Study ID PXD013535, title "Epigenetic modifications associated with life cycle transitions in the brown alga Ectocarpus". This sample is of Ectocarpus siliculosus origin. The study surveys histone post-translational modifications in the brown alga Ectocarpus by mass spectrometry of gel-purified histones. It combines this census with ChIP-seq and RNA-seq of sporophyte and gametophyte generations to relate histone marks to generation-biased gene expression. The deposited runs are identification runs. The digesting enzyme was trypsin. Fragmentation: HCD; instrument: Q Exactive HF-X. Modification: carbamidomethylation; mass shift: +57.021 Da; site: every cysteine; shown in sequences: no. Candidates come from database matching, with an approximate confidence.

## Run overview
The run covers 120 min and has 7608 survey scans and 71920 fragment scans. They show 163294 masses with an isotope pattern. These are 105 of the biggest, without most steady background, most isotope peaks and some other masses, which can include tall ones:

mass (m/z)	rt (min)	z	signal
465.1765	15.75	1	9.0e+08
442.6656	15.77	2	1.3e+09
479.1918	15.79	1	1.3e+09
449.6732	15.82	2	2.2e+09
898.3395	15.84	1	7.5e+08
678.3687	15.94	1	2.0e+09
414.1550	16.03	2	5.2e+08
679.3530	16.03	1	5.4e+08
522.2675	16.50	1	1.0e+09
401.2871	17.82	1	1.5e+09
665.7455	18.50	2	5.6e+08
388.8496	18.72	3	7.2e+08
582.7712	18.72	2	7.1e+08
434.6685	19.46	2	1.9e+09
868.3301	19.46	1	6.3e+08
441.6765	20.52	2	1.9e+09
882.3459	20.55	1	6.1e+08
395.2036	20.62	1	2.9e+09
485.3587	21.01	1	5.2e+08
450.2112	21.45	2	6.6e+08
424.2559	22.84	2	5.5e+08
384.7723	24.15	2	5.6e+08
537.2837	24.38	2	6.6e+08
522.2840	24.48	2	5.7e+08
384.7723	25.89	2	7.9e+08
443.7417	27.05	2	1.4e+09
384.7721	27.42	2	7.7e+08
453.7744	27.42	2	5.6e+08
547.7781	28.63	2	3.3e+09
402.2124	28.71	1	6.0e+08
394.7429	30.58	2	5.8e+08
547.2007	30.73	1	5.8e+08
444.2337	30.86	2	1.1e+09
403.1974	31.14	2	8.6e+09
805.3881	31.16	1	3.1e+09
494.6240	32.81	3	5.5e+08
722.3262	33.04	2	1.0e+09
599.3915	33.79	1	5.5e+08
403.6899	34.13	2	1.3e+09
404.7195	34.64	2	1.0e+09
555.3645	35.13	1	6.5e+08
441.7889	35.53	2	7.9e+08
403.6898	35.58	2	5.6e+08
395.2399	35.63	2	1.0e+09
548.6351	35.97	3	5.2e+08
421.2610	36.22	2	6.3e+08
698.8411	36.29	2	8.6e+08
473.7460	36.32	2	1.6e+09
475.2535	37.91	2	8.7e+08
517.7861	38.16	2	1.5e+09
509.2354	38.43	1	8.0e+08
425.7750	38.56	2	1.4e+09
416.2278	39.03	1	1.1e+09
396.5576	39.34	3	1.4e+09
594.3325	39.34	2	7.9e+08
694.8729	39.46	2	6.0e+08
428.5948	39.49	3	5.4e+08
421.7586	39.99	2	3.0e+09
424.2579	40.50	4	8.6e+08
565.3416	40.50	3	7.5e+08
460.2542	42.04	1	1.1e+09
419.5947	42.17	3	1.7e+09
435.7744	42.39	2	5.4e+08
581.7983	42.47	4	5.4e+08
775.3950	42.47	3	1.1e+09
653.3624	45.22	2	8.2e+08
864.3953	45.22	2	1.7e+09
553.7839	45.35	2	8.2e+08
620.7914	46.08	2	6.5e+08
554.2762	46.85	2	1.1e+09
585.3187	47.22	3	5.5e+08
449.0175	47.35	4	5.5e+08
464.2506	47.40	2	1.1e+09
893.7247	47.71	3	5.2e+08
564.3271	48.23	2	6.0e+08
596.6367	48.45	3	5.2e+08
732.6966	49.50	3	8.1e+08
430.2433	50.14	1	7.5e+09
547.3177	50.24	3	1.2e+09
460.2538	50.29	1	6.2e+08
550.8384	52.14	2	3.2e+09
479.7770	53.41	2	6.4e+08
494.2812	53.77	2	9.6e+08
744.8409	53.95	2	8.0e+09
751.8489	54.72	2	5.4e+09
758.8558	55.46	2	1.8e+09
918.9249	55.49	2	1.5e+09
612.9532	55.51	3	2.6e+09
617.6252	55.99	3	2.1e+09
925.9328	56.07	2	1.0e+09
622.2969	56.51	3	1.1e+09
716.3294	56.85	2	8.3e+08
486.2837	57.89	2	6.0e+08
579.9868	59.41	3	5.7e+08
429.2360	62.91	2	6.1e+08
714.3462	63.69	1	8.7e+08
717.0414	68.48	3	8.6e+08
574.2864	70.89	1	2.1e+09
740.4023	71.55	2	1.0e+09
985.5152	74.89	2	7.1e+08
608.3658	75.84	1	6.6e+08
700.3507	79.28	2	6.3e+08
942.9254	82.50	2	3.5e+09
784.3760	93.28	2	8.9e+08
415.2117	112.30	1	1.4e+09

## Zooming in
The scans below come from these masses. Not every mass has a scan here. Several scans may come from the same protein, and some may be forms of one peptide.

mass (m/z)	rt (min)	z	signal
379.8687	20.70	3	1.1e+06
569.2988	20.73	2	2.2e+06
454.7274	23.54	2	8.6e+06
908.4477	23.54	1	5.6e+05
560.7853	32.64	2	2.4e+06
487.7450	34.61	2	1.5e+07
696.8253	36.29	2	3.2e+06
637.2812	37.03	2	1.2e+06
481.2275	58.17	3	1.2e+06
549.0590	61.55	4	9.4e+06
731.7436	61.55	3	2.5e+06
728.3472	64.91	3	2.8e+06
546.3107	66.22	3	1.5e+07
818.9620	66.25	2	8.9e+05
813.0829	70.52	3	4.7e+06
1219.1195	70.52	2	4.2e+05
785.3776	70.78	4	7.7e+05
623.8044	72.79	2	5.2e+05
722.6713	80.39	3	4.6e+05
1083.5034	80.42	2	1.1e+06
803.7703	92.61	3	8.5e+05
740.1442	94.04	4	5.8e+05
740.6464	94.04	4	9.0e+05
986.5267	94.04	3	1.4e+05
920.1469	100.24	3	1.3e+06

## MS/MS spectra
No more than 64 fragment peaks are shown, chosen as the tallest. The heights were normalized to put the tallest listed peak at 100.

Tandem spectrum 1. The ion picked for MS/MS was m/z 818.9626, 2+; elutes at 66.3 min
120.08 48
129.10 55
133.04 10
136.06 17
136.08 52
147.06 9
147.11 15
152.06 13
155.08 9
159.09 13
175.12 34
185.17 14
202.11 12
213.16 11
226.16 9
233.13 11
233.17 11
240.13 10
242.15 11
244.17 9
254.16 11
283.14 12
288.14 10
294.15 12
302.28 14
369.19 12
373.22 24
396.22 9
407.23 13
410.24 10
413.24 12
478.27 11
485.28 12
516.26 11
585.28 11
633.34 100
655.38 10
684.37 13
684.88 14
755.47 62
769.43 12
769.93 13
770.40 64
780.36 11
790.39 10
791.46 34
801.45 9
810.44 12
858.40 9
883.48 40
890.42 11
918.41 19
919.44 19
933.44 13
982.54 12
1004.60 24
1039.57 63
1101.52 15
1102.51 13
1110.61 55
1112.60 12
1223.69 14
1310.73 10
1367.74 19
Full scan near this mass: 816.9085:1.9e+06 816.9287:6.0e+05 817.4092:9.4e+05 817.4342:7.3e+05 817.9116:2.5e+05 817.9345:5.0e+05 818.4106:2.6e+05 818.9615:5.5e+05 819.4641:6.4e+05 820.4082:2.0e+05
Call: VGLGSLAGVIHPYPTR, probability 0.99
From: Mercuric reductase A (Esi_0098_0083, D7G9I3)
Peak assignments: 129.10 = a2; 136.08 = imm Y; 175.12 = y1; 185.17 = int. VI-CO; 213.16 = int. VI; 242.15 = int. LAG; 373.22 = y3; 396.22 = b5-H2O; 633.34 = y5; 655.38 = b8; 684.37 = y13++; 684.88 = y13++ 13C; 769.43 = y15++; 769.93 = y15++ 13C; 770.40 = y6; 810.44 = precursor-NH3++; 883.48 = y7; 982.54 = y8; 1004.60 = b11; 1039.57 = y9; 1110.61 = y10; 1223.69 = y11; 1310.73 = y12; 1367.74 = y13

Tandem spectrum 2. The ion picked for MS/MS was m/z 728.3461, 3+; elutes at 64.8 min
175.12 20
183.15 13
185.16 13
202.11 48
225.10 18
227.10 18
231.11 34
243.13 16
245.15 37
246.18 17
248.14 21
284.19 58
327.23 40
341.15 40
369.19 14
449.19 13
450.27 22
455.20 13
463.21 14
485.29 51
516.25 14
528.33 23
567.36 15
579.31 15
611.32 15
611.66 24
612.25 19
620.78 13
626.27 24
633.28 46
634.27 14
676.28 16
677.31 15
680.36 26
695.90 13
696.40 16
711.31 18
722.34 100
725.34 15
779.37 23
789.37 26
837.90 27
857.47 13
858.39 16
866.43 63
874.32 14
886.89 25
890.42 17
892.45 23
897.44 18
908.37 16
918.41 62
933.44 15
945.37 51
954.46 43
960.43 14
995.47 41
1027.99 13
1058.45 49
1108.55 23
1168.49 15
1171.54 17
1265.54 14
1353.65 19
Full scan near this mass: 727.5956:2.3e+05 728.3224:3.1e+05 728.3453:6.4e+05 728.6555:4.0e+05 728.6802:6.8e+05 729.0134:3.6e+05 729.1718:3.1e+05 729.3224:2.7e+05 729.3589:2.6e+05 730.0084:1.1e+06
Call: QFDDNDRAILEGETEGFVK, probability 0.99
From: Mercuric reductase A (Esi_0098_0083, D7G9I3)
Peak assignments: 246.18 = y2; 248.14 = a2; 450.27 = y4; 579.31 = y5; 611.32 = y11++; 680.36 = y6; 722.34 = precursor-H2O+++; 858.39 = b15-H2O++; 866.43 = y8; 874.32 = b7-NH3; 886.89 = b16-H2O++; 945.37 = b8-NH3; 954.46 = y17++; 960.43 = b17-H2O++; 995.47 = y9; 1027.99 = y18++; 1058.45 = b9-NH3; 1108.55 = y10; 1171.54 = b10-NH3

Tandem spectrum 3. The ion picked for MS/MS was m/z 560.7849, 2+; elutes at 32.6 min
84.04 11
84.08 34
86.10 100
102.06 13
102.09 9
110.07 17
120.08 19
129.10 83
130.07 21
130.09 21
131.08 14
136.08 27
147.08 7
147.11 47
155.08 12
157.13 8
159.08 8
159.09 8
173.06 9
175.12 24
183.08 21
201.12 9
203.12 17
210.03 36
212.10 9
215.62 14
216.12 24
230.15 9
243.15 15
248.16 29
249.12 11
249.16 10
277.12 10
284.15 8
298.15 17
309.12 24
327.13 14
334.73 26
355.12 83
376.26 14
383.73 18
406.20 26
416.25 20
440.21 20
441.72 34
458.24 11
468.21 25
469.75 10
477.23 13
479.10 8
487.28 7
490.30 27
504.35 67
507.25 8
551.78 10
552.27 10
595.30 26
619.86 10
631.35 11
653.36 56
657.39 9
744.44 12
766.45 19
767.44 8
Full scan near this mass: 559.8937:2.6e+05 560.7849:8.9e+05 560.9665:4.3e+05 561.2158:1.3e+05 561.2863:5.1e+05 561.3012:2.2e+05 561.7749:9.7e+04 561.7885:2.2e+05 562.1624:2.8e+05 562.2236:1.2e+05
Call: (-17.03)-QAGDLYNKTK, probability 0.99
From: Mercuric reductase A (Esi_0098_0083, D7G9I3)
Peak assignments: 84.04 = a1; 84.08 = imm K-NH3; 86.10 = imm L/I; 129.10 = y1-H2O; 130.09 = y1-NH3; 136.08 = imm Y; 147.11 = y1; 155.08 = a2; 173.06 = int. GD; 183.08 = b2; 212.10 = a3; 230.15 = y2-H2O; 243.15 = int. NK; 248.16 = y2; 327.13 = a4; 355.12 = b4; 376.26 = y3; 383.73 = y6++; 440.21 = a5; 468.21 = b5; 469.75 = y8++; 490.30 = y4; 551.78 = precursor-H2O++; 552.27 = precursor-NH3++; 653.36 = y5; 766.45 = y6

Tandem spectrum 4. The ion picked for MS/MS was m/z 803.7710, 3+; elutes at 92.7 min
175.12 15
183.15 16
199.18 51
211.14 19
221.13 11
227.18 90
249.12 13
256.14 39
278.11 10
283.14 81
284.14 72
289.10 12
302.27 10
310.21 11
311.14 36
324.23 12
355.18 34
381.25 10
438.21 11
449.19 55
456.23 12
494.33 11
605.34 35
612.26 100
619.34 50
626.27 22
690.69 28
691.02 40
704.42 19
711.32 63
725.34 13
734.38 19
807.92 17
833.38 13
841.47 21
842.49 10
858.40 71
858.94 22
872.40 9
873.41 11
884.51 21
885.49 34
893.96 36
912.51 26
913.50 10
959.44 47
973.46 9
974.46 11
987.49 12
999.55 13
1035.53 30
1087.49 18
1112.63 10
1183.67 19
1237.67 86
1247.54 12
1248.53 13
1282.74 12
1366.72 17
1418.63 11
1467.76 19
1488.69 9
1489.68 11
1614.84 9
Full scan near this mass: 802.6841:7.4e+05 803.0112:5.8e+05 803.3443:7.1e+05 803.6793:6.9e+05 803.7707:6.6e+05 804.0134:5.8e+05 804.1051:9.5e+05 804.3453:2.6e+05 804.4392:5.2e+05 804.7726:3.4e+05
Call: LLIPWATFTEPEVAHVGLYPR, probability 0.99
From: Mercuric reductase A (Esi_0098_0083, D7G9I3)
Peak assignments: 175.12 = y1; 199.18 = a2; 227.18 = b2; 324.23 = int. LIP; 355.18 = int. PWA; 456.23 = int. PWAT; 605.34 = y5; 619.34 = y11++; 690.69 = y18+++; 691.02 = y18+++ 13C; 734.38 = y13++; 807.92 = y14++; 841.47 = y7; 893.96 = y16++; 912.51 = y8; 1035.53 = y18++; 1237.67 = y11; 1366.72 = y12; 1467.76 = y13; 1614.84 = y14

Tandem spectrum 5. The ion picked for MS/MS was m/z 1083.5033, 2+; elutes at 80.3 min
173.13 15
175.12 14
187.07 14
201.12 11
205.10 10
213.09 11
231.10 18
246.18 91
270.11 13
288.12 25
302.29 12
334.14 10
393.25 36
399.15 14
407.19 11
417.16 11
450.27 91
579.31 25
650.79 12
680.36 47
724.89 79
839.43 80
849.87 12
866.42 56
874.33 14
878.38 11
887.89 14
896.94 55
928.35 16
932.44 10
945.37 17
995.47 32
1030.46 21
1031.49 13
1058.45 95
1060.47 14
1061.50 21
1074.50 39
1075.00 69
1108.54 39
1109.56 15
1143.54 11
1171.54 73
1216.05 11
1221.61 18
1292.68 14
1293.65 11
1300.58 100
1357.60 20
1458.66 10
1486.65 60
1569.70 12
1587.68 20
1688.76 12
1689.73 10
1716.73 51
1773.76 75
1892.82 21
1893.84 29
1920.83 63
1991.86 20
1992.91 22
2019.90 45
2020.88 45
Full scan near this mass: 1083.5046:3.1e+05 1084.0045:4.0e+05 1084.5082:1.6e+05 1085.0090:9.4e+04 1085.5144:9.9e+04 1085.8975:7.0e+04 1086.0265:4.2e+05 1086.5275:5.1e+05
Relative to scan 2, the neutral mass is about 17.02 Da lighter. The peaks in common include that scan's y2, y4, y5, y6, y8, y9 and y10.
Call: (-17.03)-QFDDNDRAILEGETEGFVK, probability 0.99
From: Mercuric reductase A (Esi_0098_0083, D7G9I3)
Peak assignments: 187.07 = int. EG; 205.10 = int. GF; 213.09 = int. ET-H2O; 231.10 = int. ET; 246.18 = y2; 270.11 = int. GET-H2O; 288.12 = int. GET; 334.14 = int. EGF; 393.25 = y3; 450.27 = y4; 579.31 = y5; 650.79 = b11++; 680.36 = y6; 724.89 = y13++; 839.43 = y15++; 849.87 = b15-H2O++; 866.42 = y8; 874.33 = b7; 878.38 = b16-H2O++; 896.94 = y16++; 928.35 = b8-NH3; 945.37 = b8; 995.47 = y9; 1030.46 = a9; 1058.45 = b9; 1074.50 = precursor-H2O++; 1075.00 = precursor-NH3++; 1108.54 = y10; 1143.54 = a10; 1171.54 = b10; 1292.68 = y12; 1300.58 = b11; 1357.60 = b12; 1486.65 = b13; 1587.68 = b14; 1716.73 = b15; 1773.76 = b16; 1892.82 = a17; 1920.83 = b17; 2019.90 = b18

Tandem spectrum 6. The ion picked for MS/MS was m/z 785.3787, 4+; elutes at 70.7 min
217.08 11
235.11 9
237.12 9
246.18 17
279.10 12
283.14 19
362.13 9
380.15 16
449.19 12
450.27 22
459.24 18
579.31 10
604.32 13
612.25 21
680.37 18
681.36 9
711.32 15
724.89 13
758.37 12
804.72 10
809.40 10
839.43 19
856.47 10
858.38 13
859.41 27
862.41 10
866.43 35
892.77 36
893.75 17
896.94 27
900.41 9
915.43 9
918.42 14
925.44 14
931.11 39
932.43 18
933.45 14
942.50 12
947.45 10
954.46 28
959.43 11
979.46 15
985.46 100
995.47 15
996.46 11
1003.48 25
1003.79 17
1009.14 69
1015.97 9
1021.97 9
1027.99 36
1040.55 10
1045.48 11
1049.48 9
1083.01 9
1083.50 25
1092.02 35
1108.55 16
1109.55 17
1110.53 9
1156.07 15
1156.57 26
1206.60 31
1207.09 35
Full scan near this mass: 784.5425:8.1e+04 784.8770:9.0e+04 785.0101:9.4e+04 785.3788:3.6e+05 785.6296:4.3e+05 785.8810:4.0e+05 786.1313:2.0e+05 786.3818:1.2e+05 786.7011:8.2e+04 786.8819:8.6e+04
Compared with scan 2, the neutral mass is about 955.47 Da heavier. Shared peaks include scan 2's y4, y5, y6, y8, y9, y10, y17++ and y18++.
Call: IAYDTYTKQFDDNDRAILEGETEGFVK, probability 0.99
From: Mercuric reductase A (Esi_0098_0083, D7G9I3)
Peak assignments: 217.08 = int. DT; 235.11 = int. AY; 246.18 = y2; 279.10 = int. YD; 362.13 = int. YDT-H2O; 380.15 = int. YDT; 450.27 = y4; 579.31 = y5; 680.37 = y6; 724.89 = y13++; 758.37 = b19+++; 804.72 = y21+++; 809.40 = y7; 839.43 = y15++; 866.43 = y8; 892.77 = y23+++; 896.94 = y16++; 931.11 = y24+++; 954.46 = y17++; 959.43 = b16++; 985.46 = y25+++; 995.47 = y9; 1009.14 = y26+++; 1015.97 = b17++; 1027.99 = y18++; 1083.01 = y19-H2O++; 1083.50 = y19-NH3++; 1092.02 = y19++; 1108.55 = y10; 1109.55 = y10 13C; 1156.07 = y20++; 1156.57 = y20++ 13C; 1206.60 = y21++

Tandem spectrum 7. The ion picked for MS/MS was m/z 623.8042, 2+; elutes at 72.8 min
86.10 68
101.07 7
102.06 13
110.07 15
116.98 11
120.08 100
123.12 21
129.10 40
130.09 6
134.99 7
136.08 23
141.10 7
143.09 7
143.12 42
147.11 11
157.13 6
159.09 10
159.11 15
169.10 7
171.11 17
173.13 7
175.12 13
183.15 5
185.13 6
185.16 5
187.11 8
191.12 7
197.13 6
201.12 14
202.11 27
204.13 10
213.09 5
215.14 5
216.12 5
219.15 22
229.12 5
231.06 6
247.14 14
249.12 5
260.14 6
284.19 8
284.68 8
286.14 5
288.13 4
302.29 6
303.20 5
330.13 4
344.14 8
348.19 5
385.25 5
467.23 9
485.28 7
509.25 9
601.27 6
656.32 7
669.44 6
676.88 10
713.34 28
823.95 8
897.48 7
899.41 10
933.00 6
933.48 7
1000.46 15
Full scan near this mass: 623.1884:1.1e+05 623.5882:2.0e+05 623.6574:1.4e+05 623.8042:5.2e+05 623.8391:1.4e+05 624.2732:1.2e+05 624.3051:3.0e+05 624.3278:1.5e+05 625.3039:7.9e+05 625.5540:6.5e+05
Call: VFTWGFGGYGR, probability 0.99
From: RCC1-like domain-containing protein (Esi_0023_0105, D8LIX9)
Peak assignments: 120.08 = imm F; 136.08 = imm Y; 159.09 = imm W; 175.12 = y1; 219.15 = a2; 247.14 = b2; 348.19 = b3; 509.25 = y5; 656.32 = y6; 713.34 = y7; 899.41 = y8; 1000.46 = y9

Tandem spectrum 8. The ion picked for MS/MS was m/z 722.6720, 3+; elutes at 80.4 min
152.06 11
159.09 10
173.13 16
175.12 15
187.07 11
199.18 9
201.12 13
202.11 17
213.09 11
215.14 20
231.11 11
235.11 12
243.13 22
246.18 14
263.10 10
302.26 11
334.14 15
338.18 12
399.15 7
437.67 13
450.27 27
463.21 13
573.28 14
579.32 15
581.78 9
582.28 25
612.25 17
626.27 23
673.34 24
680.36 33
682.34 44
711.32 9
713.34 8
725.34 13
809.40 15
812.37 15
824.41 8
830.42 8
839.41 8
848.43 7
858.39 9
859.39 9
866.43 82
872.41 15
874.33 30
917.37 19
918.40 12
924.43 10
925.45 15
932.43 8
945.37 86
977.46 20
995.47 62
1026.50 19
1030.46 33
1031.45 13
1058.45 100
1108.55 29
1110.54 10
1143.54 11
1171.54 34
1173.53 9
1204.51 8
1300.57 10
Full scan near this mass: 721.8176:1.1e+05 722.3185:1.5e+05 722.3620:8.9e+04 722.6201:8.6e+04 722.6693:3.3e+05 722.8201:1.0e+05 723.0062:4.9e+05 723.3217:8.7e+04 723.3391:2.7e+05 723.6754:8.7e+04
Same neutral mass as scan 5, in a different charge state and at about the same time. Recurring here: scan 5's y2, y4, y5, y6, y8, y9, y10 and y15++.
Call: (-17.03)-QFDDNDRAILEGETEGFVK, probability 0.99
From: Mercuric reductase A (Esi_0098_0083, D7G9I3)
Peak assignments: 187.07 = int. EG; 215.14 = int. LE-CO; 231.11 = a2; 235.11 = int. FD-CO; 243.13 = int. LE; 246.18 = y2; 263.10 = int. FD; 334.14 = int. EGF; 437.67 = b7++; 450.27 = y4; 579.32 = y5; 680.36 = y6; 809.40 = y7; 830.42 = y15-H2O++; 839.41 = y15++; 866.43 = y8; 874.33 = b7; 917.37 = a8; 945.37 = b8; 977.46 = y9-H2O; 995.47 = y9; 1030.46 = a9; 1058.45 = b9; 1108.55 = y10; 1143.54 = a10; 1171.54 = b10; 1300.57 = b11

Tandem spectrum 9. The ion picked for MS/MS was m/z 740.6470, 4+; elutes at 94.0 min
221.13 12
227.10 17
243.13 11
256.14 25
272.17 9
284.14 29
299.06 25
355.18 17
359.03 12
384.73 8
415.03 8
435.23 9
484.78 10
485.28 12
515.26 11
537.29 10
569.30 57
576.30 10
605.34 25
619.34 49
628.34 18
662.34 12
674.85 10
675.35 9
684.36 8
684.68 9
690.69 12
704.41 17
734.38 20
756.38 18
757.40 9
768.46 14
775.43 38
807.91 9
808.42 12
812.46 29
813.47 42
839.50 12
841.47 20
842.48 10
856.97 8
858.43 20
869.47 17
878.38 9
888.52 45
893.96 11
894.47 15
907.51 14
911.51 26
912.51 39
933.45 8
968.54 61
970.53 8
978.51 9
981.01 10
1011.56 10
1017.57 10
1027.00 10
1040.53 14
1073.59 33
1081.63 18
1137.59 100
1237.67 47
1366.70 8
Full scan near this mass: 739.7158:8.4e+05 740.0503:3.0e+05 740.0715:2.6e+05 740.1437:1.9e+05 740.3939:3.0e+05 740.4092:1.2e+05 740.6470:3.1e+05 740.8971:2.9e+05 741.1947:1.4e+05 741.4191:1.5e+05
Call: AKFSDLLIPWATFTEPEVAHVGLYPR with an M+2 precursor, probability 0.99
From: Mercuric reductase A (Esi_0098_0083, D7G9I3)
Peak assignments: 227.10 = int. EP; 256.14 = int. PW-CO; 272.17 = y2; 284.14 = int. PW; 355.18 = int. PWA; 435.23 = y3; 484.78 = b9-NH3++; 485.28 = b9-NH3++ 13C; 605.34 = y5; 619.34 = y11++; 662.34 = b6; 674.85 = y12-H2O++; 675.35 = y12-NH3++; 690.69 = y18+++; 704.41 = y6; 734.38 = y13++; 775.43 = b7; 807.91 = y14++; 808.42 = y14++ 13C; 841.47 = y7; 858.43 = y15++; 888.52 = b8; 893.96 = y16++; 894.47 = y16++ 13C; 912.51 = y8; 968.54 = b9-NH3; 1011.56 = y9; 1027.00 = y18-NH3++; 1237.67 = y11; 1366.70 = y12

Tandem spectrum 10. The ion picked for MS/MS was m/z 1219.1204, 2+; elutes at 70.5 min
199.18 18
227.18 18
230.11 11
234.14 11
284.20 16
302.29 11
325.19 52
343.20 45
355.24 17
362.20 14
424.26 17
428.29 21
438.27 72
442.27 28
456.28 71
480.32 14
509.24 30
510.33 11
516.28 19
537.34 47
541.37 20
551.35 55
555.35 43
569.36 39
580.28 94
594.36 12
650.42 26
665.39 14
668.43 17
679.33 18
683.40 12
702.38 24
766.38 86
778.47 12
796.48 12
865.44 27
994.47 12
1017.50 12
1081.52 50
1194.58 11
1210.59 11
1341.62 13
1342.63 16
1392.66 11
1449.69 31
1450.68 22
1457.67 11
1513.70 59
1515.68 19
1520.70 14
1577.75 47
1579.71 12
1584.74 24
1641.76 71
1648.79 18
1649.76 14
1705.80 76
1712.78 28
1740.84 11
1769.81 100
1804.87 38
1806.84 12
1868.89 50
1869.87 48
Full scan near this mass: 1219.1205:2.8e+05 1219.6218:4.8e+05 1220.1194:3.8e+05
Call: IIGATIVGAGAGDM(+15.99)ISEVSVAM(+15.99)QSK, probability 0.99
From: Mercuric reductase A (Esi_0098_0083, D7G9I3)
Peak assignments: 199.18 = a2; 227.18 = b2; 230.11 = int. GAT; 234.14 = y2; 284.20 = b3; 343.20 = int. IGAT; 355.24 = b4; 362.20 = y3; 428.29 = a5; 438.27 = b5-H2O; 456.28 = b5; 509.24 = y4; 516.28 = y5-CH4SO; 541.37 = a6; 551.35 = b6-H2O; 569.36 = b6; 580.28 = y5; 650.42 = b7-H2O; 668.43 = b7; 679.33 = y6; 766.38 = y7; 778.47 = b9-H2O; 796.48 = b9; 865.44 = y8; 994.47 = y9; 1081.52 = y10; 1210.59 = precursor-NH3++; 1341.62 = y12; 1342.63 = y12 13C; 1392.66 = y13-CH4SO; 1449.69 = y14-CH4SO; 1513.70 = y14; 1577.75 = y16-CH4SO; 1584.74 = y15; 1641.76 = y16; 1648.79 = y17-CH4SO; 1705.80 = y18-CH4SO; 1712.78 = y17; 1769.81 = y18; 1804.87 = y19-CH4SO; 1868.89 = y19

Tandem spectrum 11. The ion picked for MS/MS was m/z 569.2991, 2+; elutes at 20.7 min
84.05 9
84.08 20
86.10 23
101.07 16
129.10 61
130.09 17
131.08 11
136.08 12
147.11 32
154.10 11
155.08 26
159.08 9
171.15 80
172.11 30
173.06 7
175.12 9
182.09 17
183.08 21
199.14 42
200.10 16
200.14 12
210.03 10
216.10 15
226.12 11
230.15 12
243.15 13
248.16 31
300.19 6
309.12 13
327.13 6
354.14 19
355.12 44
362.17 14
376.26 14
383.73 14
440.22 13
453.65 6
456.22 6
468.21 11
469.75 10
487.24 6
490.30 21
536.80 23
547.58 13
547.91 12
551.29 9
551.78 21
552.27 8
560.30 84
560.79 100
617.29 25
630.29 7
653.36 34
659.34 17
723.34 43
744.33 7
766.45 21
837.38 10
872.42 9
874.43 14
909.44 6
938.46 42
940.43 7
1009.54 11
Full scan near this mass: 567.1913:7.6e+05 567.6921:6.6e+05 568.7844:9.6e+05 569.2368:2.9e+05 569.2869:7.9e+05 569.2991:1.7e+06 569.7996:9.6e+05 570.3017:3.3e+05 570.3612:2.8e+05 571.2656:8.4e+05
Compared with scan 3, this peptide measures about 17.03 Da heavier. The peaks in common include that scan's y1, y2, y3, y4, y5, y6, y6++ and y8++. Moved by the same mass: that scan's b2 to 200.10.
Call: QAGDLYNKTK, probability 0.99
From: Mercuric reductase A (Esi_0098_0083, D7G9I3)
Peak assignments: 84.05 = imm Q-NH3; 84.08 = imm K-NH3; 86.10 = imm L/I; 101.07 = a1; 129.10 = y1-H2O; 130.09 = y1-NH3; 136.08 = imm Y; 147.11 = y1; 172.11 = a2; 173.06 = int. GD; 182.09 = b2-H2O; 183.08 = b2-NH3; 200.10 = b2; 230.15 = y2-H2O; 243.15 = int. NK; 248.16 = y2; 354.14 = b4-H2O; 355.12 = b4-NH3; 376.26 = y3; 383.73 = y6++; 468.21 = b5-NH3; 469.75 = y8++; 487.24 = b9-H2O++; 490.30 = y4; 560.30 = precursor-H2O++; 560.79 = precursor-NH3++; 630.29 = b6-H2O; 653.36 = y5; 744.33 = b7-H2O; 766.45 = y6; 872.42 = b8-H2O; 1009.54 = y9

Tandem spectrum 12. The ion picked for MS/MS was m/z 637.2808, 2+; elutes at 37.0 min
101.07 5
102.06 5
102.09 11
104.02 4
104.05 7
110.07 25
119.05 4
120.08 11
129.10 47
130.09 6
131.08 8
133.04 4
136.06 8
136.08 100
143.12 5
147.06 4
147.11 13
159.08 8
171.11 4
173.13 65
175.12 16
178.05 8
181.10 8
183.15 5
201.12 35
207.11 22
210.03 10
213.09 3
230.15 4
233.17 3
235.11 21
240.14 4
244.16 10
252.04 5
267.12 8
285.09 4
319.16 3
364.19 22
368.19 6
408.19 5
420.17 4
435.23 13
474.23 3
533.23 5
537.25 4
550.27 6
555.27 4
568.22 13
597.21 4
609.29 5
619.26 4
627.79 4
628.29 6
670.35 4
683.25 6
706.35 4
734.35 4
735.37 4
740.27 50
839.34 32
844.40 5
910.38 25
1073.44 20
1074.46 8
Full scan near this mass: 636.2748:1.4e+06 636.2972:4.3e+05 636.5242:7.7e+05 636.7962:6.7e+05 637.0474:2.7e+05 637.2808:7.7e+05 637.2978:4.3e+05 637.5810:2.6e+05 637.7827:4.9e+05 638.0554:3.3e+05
Call: SIYAVGDCCTK, probability 0.99
From: Mercuric reductase A (Esi_0098_0083, D7G9I3)
Peak assignments: 129.10 = y1-H2O; 130.09 = y1-NH3; 133.04 = imm C(cam); 136.08 = imm Y; 143.12 = int. AV-CO; 147.11 = y1; 171.11 = int. AV; 173.13 = a2; 201.12 = b2; 207.11 = int. YA-CO; 230.15 = y2-H2O; 235.11 = int. YA; 364.19 = b3; 408.19 = y3; 420.17 = y7++; 435.23 = b4; 568.22 = y4; 683.25 = y5; 740.27 = y6; 839.34 = y7; 910.38 = y8; 1073.44 = y9

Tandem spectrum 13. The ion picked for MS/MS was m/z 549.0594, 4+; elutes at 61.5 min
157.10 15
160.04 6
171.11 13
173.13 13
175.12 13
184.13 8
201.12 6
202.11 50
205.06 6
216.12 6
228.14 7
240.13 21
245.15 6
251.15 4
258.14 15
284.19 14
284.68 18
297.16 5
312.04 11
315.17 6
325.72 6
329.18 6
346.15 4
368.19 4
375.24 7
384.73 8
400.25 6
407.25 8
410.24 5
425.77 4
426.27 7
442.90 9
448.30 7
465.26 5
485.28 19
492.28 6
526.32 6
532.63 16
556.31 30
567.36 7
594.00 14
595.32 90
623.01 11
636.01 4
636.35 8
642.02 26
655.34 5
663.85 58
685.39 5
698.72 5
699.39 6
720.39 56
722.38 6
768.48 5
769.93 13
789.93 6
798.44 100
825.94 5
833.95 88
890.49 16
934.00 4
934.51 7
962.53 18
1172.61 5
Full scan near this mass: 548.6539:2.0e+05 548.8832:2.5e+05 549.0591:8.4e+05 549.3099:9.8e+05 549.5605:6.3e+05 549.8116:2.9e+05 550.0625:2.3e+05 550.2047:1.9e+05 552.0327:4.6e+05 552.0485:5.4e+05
Call: VGLGSLAGVIHPYPTRAESIR, probability 0.99
From: Mercuric reductase A (Esi_0098_0083, D7G9I3)
Peak assignments: 157.10 = b2; 171.11 = int. GL; 173.13 = int. SL-CO; 175.12 = y1; 201.12 = int. SL; 228.14 = int. GLG; 240.13 = int. LGS-H2O; 251.15 = int. IH; 258.14 = int. LGS; 315.17 = int. GLGS; 329.18 = int. GSLA; 375.24 = y3; 442.90 = y11+++; 465.26 = y8++; 532.63 = y14+++; 556.31 = y15+++; 594.00 = y16+++; 595.32 = y10++; 623.01 = y17+++; 636.01 = b19+++; 636.35 = b19+++ 13C; 642.02 = y18+++; 663.85 = y11++; 698.72 = y20+++; 720.39 = y12++; 769.93 = y13++; 789.93 = y14-NH3++; 798.44 = y14++; 833.95 = y15++; 890.49 = y16++; 962.53 = y18++; 1172.61 = y10-NH3

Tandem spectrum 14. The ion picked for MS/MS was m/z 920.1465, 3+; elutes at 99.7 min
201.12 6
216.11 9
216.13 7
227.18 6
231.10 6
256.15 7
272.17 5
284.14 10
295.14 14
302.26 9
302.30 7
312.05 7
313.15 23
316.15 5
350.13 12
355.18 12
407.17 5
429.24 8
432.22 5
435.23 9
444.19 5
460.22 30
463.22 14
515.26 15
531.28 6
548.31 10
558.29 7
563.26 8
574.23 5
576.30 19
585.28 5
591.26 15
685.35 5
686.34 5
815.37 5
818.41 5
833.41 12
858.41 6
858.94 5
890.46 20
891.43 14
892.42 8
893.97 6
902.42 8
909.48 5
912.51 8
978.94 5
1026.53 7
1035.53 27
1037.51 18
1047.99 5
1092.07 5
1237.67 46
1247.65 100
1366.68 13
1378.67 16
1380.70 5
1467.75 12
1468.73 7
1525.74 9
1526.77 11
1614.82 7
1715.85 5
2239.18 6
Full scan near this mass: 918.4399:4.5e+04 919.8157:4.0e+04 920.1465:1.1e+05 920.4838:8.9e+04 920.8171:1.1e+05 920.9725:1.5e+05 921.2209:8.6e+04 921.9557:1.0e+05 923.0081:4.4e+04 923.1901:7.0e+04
Relative to scan 4, this peptide measures about 349.13 Da heavier. Shared peaks include scan 4's y8, y11, y13, y14, y16++ and y18++. Moved by the same mass: that scan's b2 to 576.30 (b5 here), y12 to 1715.85 (y15 here).
Call: FSDLLIPWATFTEPEVAHVGLYPR, probability 0.99
From: Mercuric reductase A (Esi_0098_0083, D7G9I3)
Peak assignments: 272.17 = y2; 316.15 = int. SDL; 350.13 = b3; 355.18 = int. PWA; 429.24 = int. SDLL; 435.23 = y3; 463.22 = b4; 548.31 = a5; 558.29 = b5-H2O; 576.30 = b5; 893.97 = y16++; 912.51 = y8; 1026.53 = y18-H2O++; 1035.53 = y18++; 1092.07 = y19++; 1237.67 = y11; 1467.75 = y13; 1614.82 = y14; 1715.85 = y15

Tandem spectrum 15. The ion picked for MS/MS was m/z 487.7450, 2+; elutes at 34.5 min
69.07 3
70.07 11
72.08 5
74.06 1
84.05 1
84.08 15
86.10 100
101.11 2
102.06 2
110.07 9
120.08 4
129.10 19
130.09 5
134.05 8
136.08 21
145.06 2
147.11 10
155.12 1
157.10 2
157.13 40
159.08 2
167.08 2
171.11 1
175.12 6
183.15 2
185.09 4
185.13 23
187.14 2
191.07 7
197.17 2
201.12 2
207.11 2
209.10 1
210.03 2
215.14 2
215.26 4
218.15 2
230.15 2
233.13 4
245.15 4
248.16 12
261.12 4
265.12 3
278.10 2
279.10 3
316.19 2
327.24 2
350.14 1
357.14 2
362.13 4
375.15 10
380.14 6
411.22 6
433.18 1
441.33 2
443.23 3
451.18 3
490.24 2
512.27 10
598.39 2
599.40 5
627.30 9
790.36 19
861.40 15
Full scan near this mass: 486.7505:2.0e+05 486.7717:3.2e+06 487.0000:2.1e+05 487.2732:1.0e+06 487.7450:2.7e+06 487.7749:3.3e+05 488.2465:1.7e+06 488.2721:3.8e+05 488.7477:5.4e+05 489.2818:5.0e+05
Call: IAYDTYTK, probability 0.99
From: Mercuric reductase A (Esi_0098_0083, D7G9I3)
Peak assignments: 74.06 = imm T; 84.08 = imm K-NH3; 86.10 = imm L/I; 101.11 = imm K; 129.10 = y1-H2O; 130.09 = y1-NH3; 136.08 = imm Y; 147.11 = y1; 157.13 = a2; 185.13 = b2; 230.15 = y2-H2O; 248.16 = y2; 265.12 = int. TY; 279.10 = int. YD; 350.14 = int. AYD; 362.13 = int. YDT-H2O; 380.14 = int. YDT; 411.22 = y3; 451.18 = int. AYDT; 512.27 = y4; 627.30 = y5; 790.36 = y6; 861.40 = y7

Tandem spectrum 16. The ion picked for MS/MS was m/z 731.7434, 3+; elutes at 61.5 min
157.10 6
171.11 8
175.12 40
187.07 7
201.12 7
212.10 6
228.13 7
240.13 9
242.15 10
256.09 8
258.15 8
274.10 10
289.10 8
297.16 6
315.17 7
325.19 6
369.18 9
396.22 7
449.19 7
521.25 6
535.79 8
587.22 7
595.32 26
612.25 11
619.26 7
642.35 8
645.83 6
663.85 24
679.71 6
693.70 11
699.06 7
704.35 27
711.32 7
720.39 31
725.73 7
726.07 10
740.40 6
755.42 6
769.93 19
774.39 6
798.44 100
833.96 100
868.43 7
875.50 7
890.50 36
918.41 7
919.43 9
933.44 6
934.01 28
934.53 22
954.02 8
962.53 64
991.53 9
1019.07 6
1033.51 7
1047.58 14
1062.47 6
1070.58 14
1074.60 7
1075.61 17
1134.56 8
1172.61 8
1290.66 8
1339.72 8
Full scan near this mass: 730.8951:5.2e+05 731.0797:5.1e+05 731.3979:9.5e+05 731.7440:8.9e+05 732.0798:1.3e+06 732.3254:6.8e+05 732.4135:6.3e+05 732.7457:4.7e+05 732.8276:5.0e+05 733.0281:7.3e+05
Same neutral mass as scan 13, in a different charge state and at about the same time. Recurring here: that scan's y10++, y11++, y12++, y13++, y14++, y15++, y16++ and y18++.
Call: VGLGSLAGVIHPYPTRAESIR, probability 0.99
From: Mercuric reductase A (Esi_0098_0083, D7G9I3)
Peak assignments: 157.10 = b2; 171.11 = int. GL; 175.12 = y1; 201.12 = int. SL; 228.13 = int. GLG; 240.13 = int. LGS-H2O; 242.15 = int. LAG; 258.15 = int. LGS; 315.17 = int. GLGS; 396.22 = b5-H2O; 595.32 = y10++; 663.85 = y11++; 679.71 = y19+++; 720.39 = y12++; 726.07 = precursor-NH3+++; 769.93 = y13++; 798.44 = y14++; 833.96 = y15++; 890.50 = y16++; 934.01 = y17++; 954.02 = y18-NH3++; 962.53 = y18++; 1019.07 = y19++; 1047.58 = y20++; 1172.61 = y10-NH3

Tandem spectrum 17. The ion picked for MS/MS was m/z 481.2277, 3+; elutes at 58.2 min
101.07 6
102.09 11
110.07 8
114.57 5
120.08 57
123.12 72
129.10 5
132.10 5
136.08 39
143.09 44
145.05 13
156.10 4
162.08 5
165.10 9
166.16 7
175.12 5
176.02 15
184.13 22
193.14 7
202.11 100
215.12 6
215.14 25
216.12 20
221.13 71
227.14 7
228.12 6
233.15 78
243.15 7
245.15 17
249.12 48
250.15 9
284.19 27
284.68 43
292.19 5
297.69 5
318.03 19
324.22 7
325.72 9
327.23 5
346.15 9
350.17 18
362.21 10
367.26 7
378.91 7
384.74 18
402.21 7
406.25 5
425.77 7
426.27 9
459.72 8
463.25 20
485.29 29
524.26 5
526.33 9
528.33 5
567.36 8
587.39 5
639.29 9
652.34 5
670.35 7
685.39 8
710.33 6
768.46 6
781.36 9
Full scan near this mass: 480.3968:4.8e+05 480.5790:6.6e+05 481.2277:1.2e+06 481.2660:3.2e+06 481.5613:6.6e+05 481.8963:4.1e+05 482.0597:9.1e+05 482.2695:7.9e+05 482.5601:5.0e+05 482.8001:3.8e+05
Call: FQFTHAADFMAR, probability 0.90
From: Mercuric reductase A (Esi_0098_0083, D7G9I3)
Peak assignments: 101.07 = imm Q; 110.07 = imm H; 120.08 = imm F; 175.12 = y1; 639.29 = y5; 710.33 = y6; 781.36 = y7

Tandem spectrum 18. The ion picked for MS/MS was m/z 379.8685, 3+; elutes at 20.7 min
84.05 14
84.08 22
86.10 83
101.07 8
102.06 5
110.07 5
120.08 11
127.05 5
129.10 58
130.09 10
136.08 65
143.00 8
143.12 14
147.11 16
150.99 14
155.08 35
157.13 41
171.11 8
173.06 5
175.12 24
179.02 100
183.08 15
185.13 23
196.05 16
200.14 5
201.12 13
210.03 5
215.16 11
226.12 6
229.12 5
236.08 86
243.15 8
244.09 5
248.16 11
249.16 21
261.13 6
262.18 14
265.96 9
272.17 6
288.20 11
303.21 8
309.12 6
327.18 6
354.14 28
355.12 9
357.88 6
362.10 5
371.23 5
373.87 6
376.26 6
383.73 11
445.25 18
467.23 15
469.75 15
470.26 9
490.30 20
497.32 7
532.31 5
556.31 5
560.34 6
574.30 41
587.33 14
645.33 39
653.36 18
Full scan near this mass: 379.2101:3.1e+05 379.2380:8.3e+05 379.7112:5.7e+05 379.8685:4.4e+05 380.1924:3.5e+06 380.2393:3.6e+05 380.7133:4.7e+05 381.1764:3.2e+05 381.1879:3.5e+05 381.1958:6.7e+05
Same neutral mass as scan 11, at another charge and at about the same time. Shared peaks include that scan's y1, y2, y3, y4, y5, y6++ and y8++.
Call: QAGDLYNKTK, probability 0.99
From: Mercuric reductase A (Esi_0098_0083, D7G9I3)
Peak assignments: 84.05 = imm Q-NH3; 84.08 = imm K-NH3; 86.10 = imm L/I; 101.07 = a1; 129.10 = y1-H2O; 130.09 = y1-NH3; 136.08 = imm Y; 147.11 = y1; 183.08 = b2-NH3; 244.09 = int. AGD; 248.16 = y2; 327.18 = y5++; 354.14 = b4-H2O; 355.12 = b4-NH3; 373.87 = precursor-H2O+++; 376.26 = y3; 383.73 = y6++; 467.23 = b5-H2O; 469.75 = y8++; 490.30 = y4; 653.36 = y5

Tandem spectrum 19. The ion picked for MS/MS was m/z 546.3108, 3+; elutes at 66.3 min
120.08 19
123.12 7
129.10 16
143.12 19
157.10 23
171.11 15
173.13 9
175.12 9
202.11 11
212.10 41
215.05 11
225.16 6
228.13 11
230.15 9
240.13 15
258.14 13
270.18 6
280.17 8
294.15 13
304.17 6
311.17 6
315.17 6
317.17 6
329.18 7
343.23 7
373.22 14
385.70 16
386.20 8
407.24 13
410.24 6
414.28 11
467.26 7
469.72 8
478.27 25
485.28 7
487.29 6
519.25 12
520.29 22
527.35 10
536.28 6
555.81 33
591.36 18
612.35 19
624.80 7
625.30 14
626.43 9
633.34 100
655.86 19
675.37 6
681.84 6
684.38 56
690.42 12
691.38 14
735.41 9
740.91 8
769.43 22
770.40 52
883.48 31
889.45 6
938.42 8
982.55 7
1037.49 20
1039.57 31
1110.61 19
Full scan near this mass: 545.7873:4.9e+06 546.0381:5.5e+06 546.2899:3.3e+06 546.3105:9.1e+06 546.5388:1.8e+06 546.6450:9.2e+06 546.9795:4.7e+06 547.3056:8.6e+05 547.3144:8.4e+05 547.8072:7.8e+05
The same neutral mass as scan 1, in a different charge state and at about the same time. Shared peaks include scan 1's y5, y6, y7, y8, y9, y10, y13++ and y15++.
Call: VGLGSLAGVIHPYPTR, probability 0.99
From: Mercuric reductase A (Esi_0098_0083, D7G9I3)
Peak assignments: 129.10 = a2; 143.12 = int. GL-CO; 157.10 = b2; 171.11 = int. GL; 175.12 = y1; 228.13 = int. GLG; 240.13 = int. LGS-H2O; 258.14 = int. LGS; 270.18 = b3; 315.17 = int. GLGS; 317.17 = y5++; 329.18 = int. GSLA; 373.22 = y3; 385.70 = y6++; 520.29 = y9++; 536.28 = y4; 555.81 = y10++; 612.35 = y11++; 633.34 = y5; 655.86 = y12++; 675.37 = y13-H2O++; 684.38 = y13++; 769.43 = y15++; 770.40 = y6; 883.48 = y7; 982.55 = y8; 1039.57 = y9; 1110.61 = y10
Apparently also in the isolation window: AKHDEIEDVPNLEVLALM(+15.99)K/4 at m/z 545.79, with 294.15 = y2; 407.24 = y3; 478.27 = y4; 591.36 = y5; 690.42 = y6; 1037.49 = b9

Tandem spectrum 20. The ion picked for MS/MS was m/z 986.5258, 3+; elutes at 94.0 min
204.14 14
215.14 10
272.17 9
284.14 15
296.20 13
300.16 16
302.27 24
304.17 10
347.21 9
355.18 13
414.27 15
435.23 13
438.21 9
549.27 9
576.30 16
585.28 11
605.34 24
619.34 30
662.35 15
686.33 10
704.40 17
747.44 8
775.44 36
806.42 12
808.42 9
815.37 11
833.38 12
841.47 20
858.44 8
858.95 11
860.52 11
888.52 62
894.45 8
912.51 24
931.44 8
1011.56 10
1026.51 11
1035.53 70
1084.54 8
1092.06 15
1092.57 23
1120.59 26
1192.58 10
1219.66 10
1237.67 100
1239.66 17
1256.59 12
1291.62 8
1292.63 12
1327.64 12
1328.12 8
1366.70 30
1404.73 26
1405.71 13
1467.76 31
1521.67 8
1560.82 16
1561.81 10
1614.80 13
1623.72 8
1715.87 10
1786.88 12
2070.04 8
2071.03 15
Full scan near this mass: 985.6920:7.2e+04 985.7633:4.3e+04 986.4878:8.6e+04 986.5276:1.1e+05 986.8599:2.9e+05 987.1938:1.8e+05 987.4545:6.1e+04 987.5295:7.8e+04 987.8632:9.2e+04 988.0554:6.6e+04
Compared with scan 14, the neutral mass is about 199.14 Da heavier. Recurring here: scan 14's y2, y3, y8, y11, y13, y15, y18++ and y19++. Moved by the same mass: that scan's b3 to 549.27 (b5 here), b4 to 662.35 (b6 here), b5 to 775.44 (b7 here).
Call: AKFSDLLIPWATFTEPEVAHVGLYPR, probability 0.99
From: Mercuric reductase A (Esi_0098_0083, D7G9I3)
Peak assignments: 272.17 = y2; 284.14 = int. PW; 347.21 = b3; 435.23 = y3; 549.27 = b5; 605.34 = y5; 619.34 = y11++; 662.35 = b6; 704.40 = y6; 747.44 = a7; 775.44 = b7; 841.47 = y7; 858.44 = y15++; 858.95 = y15++ 13C; 860.52 = a8; 888.52 = b8; 912.51 = y8; 1011.56 = y9; 1026.51 = y18-H2O++; 1035.53 = y18++; 1092.06 = y19++; 1092.57 = y19++ 13C; 1219.66 = y11-H2O; 1237.67 = y11; 1366.70 = y12; 1467.76 = y13; 1715.87 = y15; 1786.88 = y16; 2070.04 = y18; 2071.03 = y18 13C

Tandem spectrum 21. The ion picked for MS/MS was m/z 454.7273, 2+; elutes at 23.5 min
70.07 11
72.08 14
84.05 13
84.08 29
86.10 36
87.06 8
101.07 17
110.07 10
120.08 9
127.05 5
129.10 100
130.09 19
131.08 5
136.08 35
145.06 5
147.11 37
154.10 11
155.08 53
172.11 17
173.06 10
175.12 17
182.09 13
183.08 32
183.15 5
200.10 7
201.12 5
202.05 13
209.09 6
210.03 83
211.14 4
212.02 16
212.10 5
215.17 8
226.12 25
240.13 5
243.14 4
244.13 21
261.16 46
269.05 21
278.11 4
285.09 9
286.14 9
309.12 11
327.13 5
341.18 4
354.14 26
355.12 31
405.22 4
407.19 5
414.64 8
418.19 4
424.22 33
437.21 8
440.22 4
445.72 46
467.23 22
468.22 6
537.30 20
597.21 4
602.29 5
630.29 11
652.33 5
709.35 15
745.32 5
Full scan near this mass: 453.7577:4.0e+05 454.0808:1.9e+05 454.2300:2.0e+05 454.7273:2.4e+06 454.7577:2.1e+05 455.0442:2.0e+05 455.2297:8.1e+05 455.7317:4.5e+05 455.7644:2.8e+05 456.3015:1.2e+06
Against scan 11, this peptide measures about 229.14 Da lighter. The peaks in common include scan 11's b2 and y1. Moved by the same mass: that scan's y4 to 261.16 (y2 here), y5 to 424.22 (y3 here), y6 to 537.30 (y4 here).
Call: QAGDLYNK, probability 0.99
From: Mercuric reductase A (Esi_0098_0083, D7G9I3)
Peak assignments: 84.05 = imm Q-NH3; 84.08 = imm K-NH3; 86.10 = imm L/I; 87.06 = imm N; 101.07 = a1; 129.10 = y1-H2O; 130.09 = y1-NH3; 136.08 = imm Y; 145.06 = int. GD-CO; 147.11 = y1; 172.11 = a2; 173.06 = int. GD; 182.09 = b2-H2O; 183.08 = b2-NH3; 200.10 = b2; 243.14 = y2-H2O; 244.13 = y2-NH3; 261.16 = y2; 278.11 = int. YN; 286.14 = int. GDL; 354.14 = b4-H2O; 355.12 = b4-NH3; 407.19 = y3-NH3; 424.22 = y3; 445.72 = precursor-H2O++; 467.23 = b5-H2O; 537.30 = y4; 630.29 = b6-H2O; 652.33 = y5; 709.35 = y6; 745.32 = b7-NH3

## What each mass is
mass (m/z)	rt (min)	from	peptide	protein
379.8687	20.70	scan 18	QAGDLYNKTK	Mercuric reductase A (D7G9I3)
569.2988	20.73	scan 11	QAGDLYNKTK	Mercuric reductase A (D7G9I3)
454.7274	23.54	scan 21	QAGDLYNK	Mercuric reductase A (D7G9I3)
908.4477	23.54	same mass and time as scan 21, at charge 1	QAGDLYNK	Mercuric reductase A (D7G9I3)
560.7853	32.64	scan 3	(-17.03)-QAGDLYNKTK	Mercuric reductase A (D7G9I3)
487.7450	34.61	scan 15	IAYDTYTK	Mercuric reductase A (D7G9I3)
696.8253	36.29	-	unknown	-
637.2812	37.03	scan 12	SIYAVGDCCTK	Mercuric reductase A (D7G9I3)
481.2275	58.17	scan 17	FQFTHAADFMAR	Mercuric reductase A (D7G9I3)
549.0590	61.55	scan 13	VGLGSLAGVIHPYPTRAESIR	Mercuric reductase A (D7G9I3)
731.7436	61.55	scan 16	VGLGSLAGVIHPYPTRAESIR	Mercuric reductase A (D7G9I3)
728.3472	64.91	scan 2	QFDDNDRAILEGETEGFVK	Mercuric reductase A (D7G9I3)
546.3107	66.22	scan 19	VGLGSLAGVIHPYPTR	Mercuric reductase A (D7G9I3)
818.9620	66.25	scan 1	VGLGSLAGVIHPYPTR	Mercuric reductase A (D7G9I3)
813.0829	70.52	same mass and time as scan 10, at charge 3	IIGATIVGAGAGDM(+15.99)ISEVSVAM(+15.99)QSK	Mercuric reductase A (D7G9I3)
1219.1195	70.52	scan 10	IIGATIVGAGAGDM(+15.99)ISEVSVAM(+15.99)QSK	Mercuric reductase A (D7G9I3)
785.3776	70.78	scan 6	IAYDTYTKQFDDNDRAILEGETEGFVK	Mercuric reductase A (D7G9I3)
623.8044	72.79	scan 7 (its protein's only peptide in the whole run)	VFTWGFGGYGR	RCC1-like domain-containing protein (D8LIX9) (rests on one peptide)
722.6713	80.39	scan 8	(-17.03)-QFDDNDRAILEGETEGFVK	Mercuric reductase A (D7G9I3)
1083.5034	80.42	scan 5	(-17.03)-QFDDNDRAILEGETEGFVK	Mercuric reductase A (D7G9I3)
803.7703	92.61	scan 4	LLIPWATFTEPEVAHVGLYPR	Mercuric reductase A (D7G9I3)
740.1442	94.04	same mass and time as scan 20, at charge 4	AKFSDLLIPWATFTEPEVAHVGLYPR	Mercuric reductase A (D7G9I3)
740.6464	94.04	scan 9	AKFSDLLIPWATFTEPEVAHVGLYPR with an M+2 precursor	Mercuric reductase A (D7G9I3)
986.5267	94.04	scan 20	AKFSDLLIPWATFTEPEVAHVGLYPR	Mercuric reductase A (D7G9I3)
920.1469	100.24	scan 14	FSDLLIPWATFTEPEVAHVGLYPR	Mercuric reductase A (D7G9I3)

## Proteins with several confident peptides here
- Scans 1, 2, 3, 4, 5, 6, 8, 9, 10, 11, 12, 13, 14, 15, 16, 17, 18, 19, 20 and 21: 13 peptides of Mercuric reductase A (Esi_0098_0083, D7G9I3). These scans cover residues 225-247, 259-284, 291-317 and 327-382 of its 399 residues.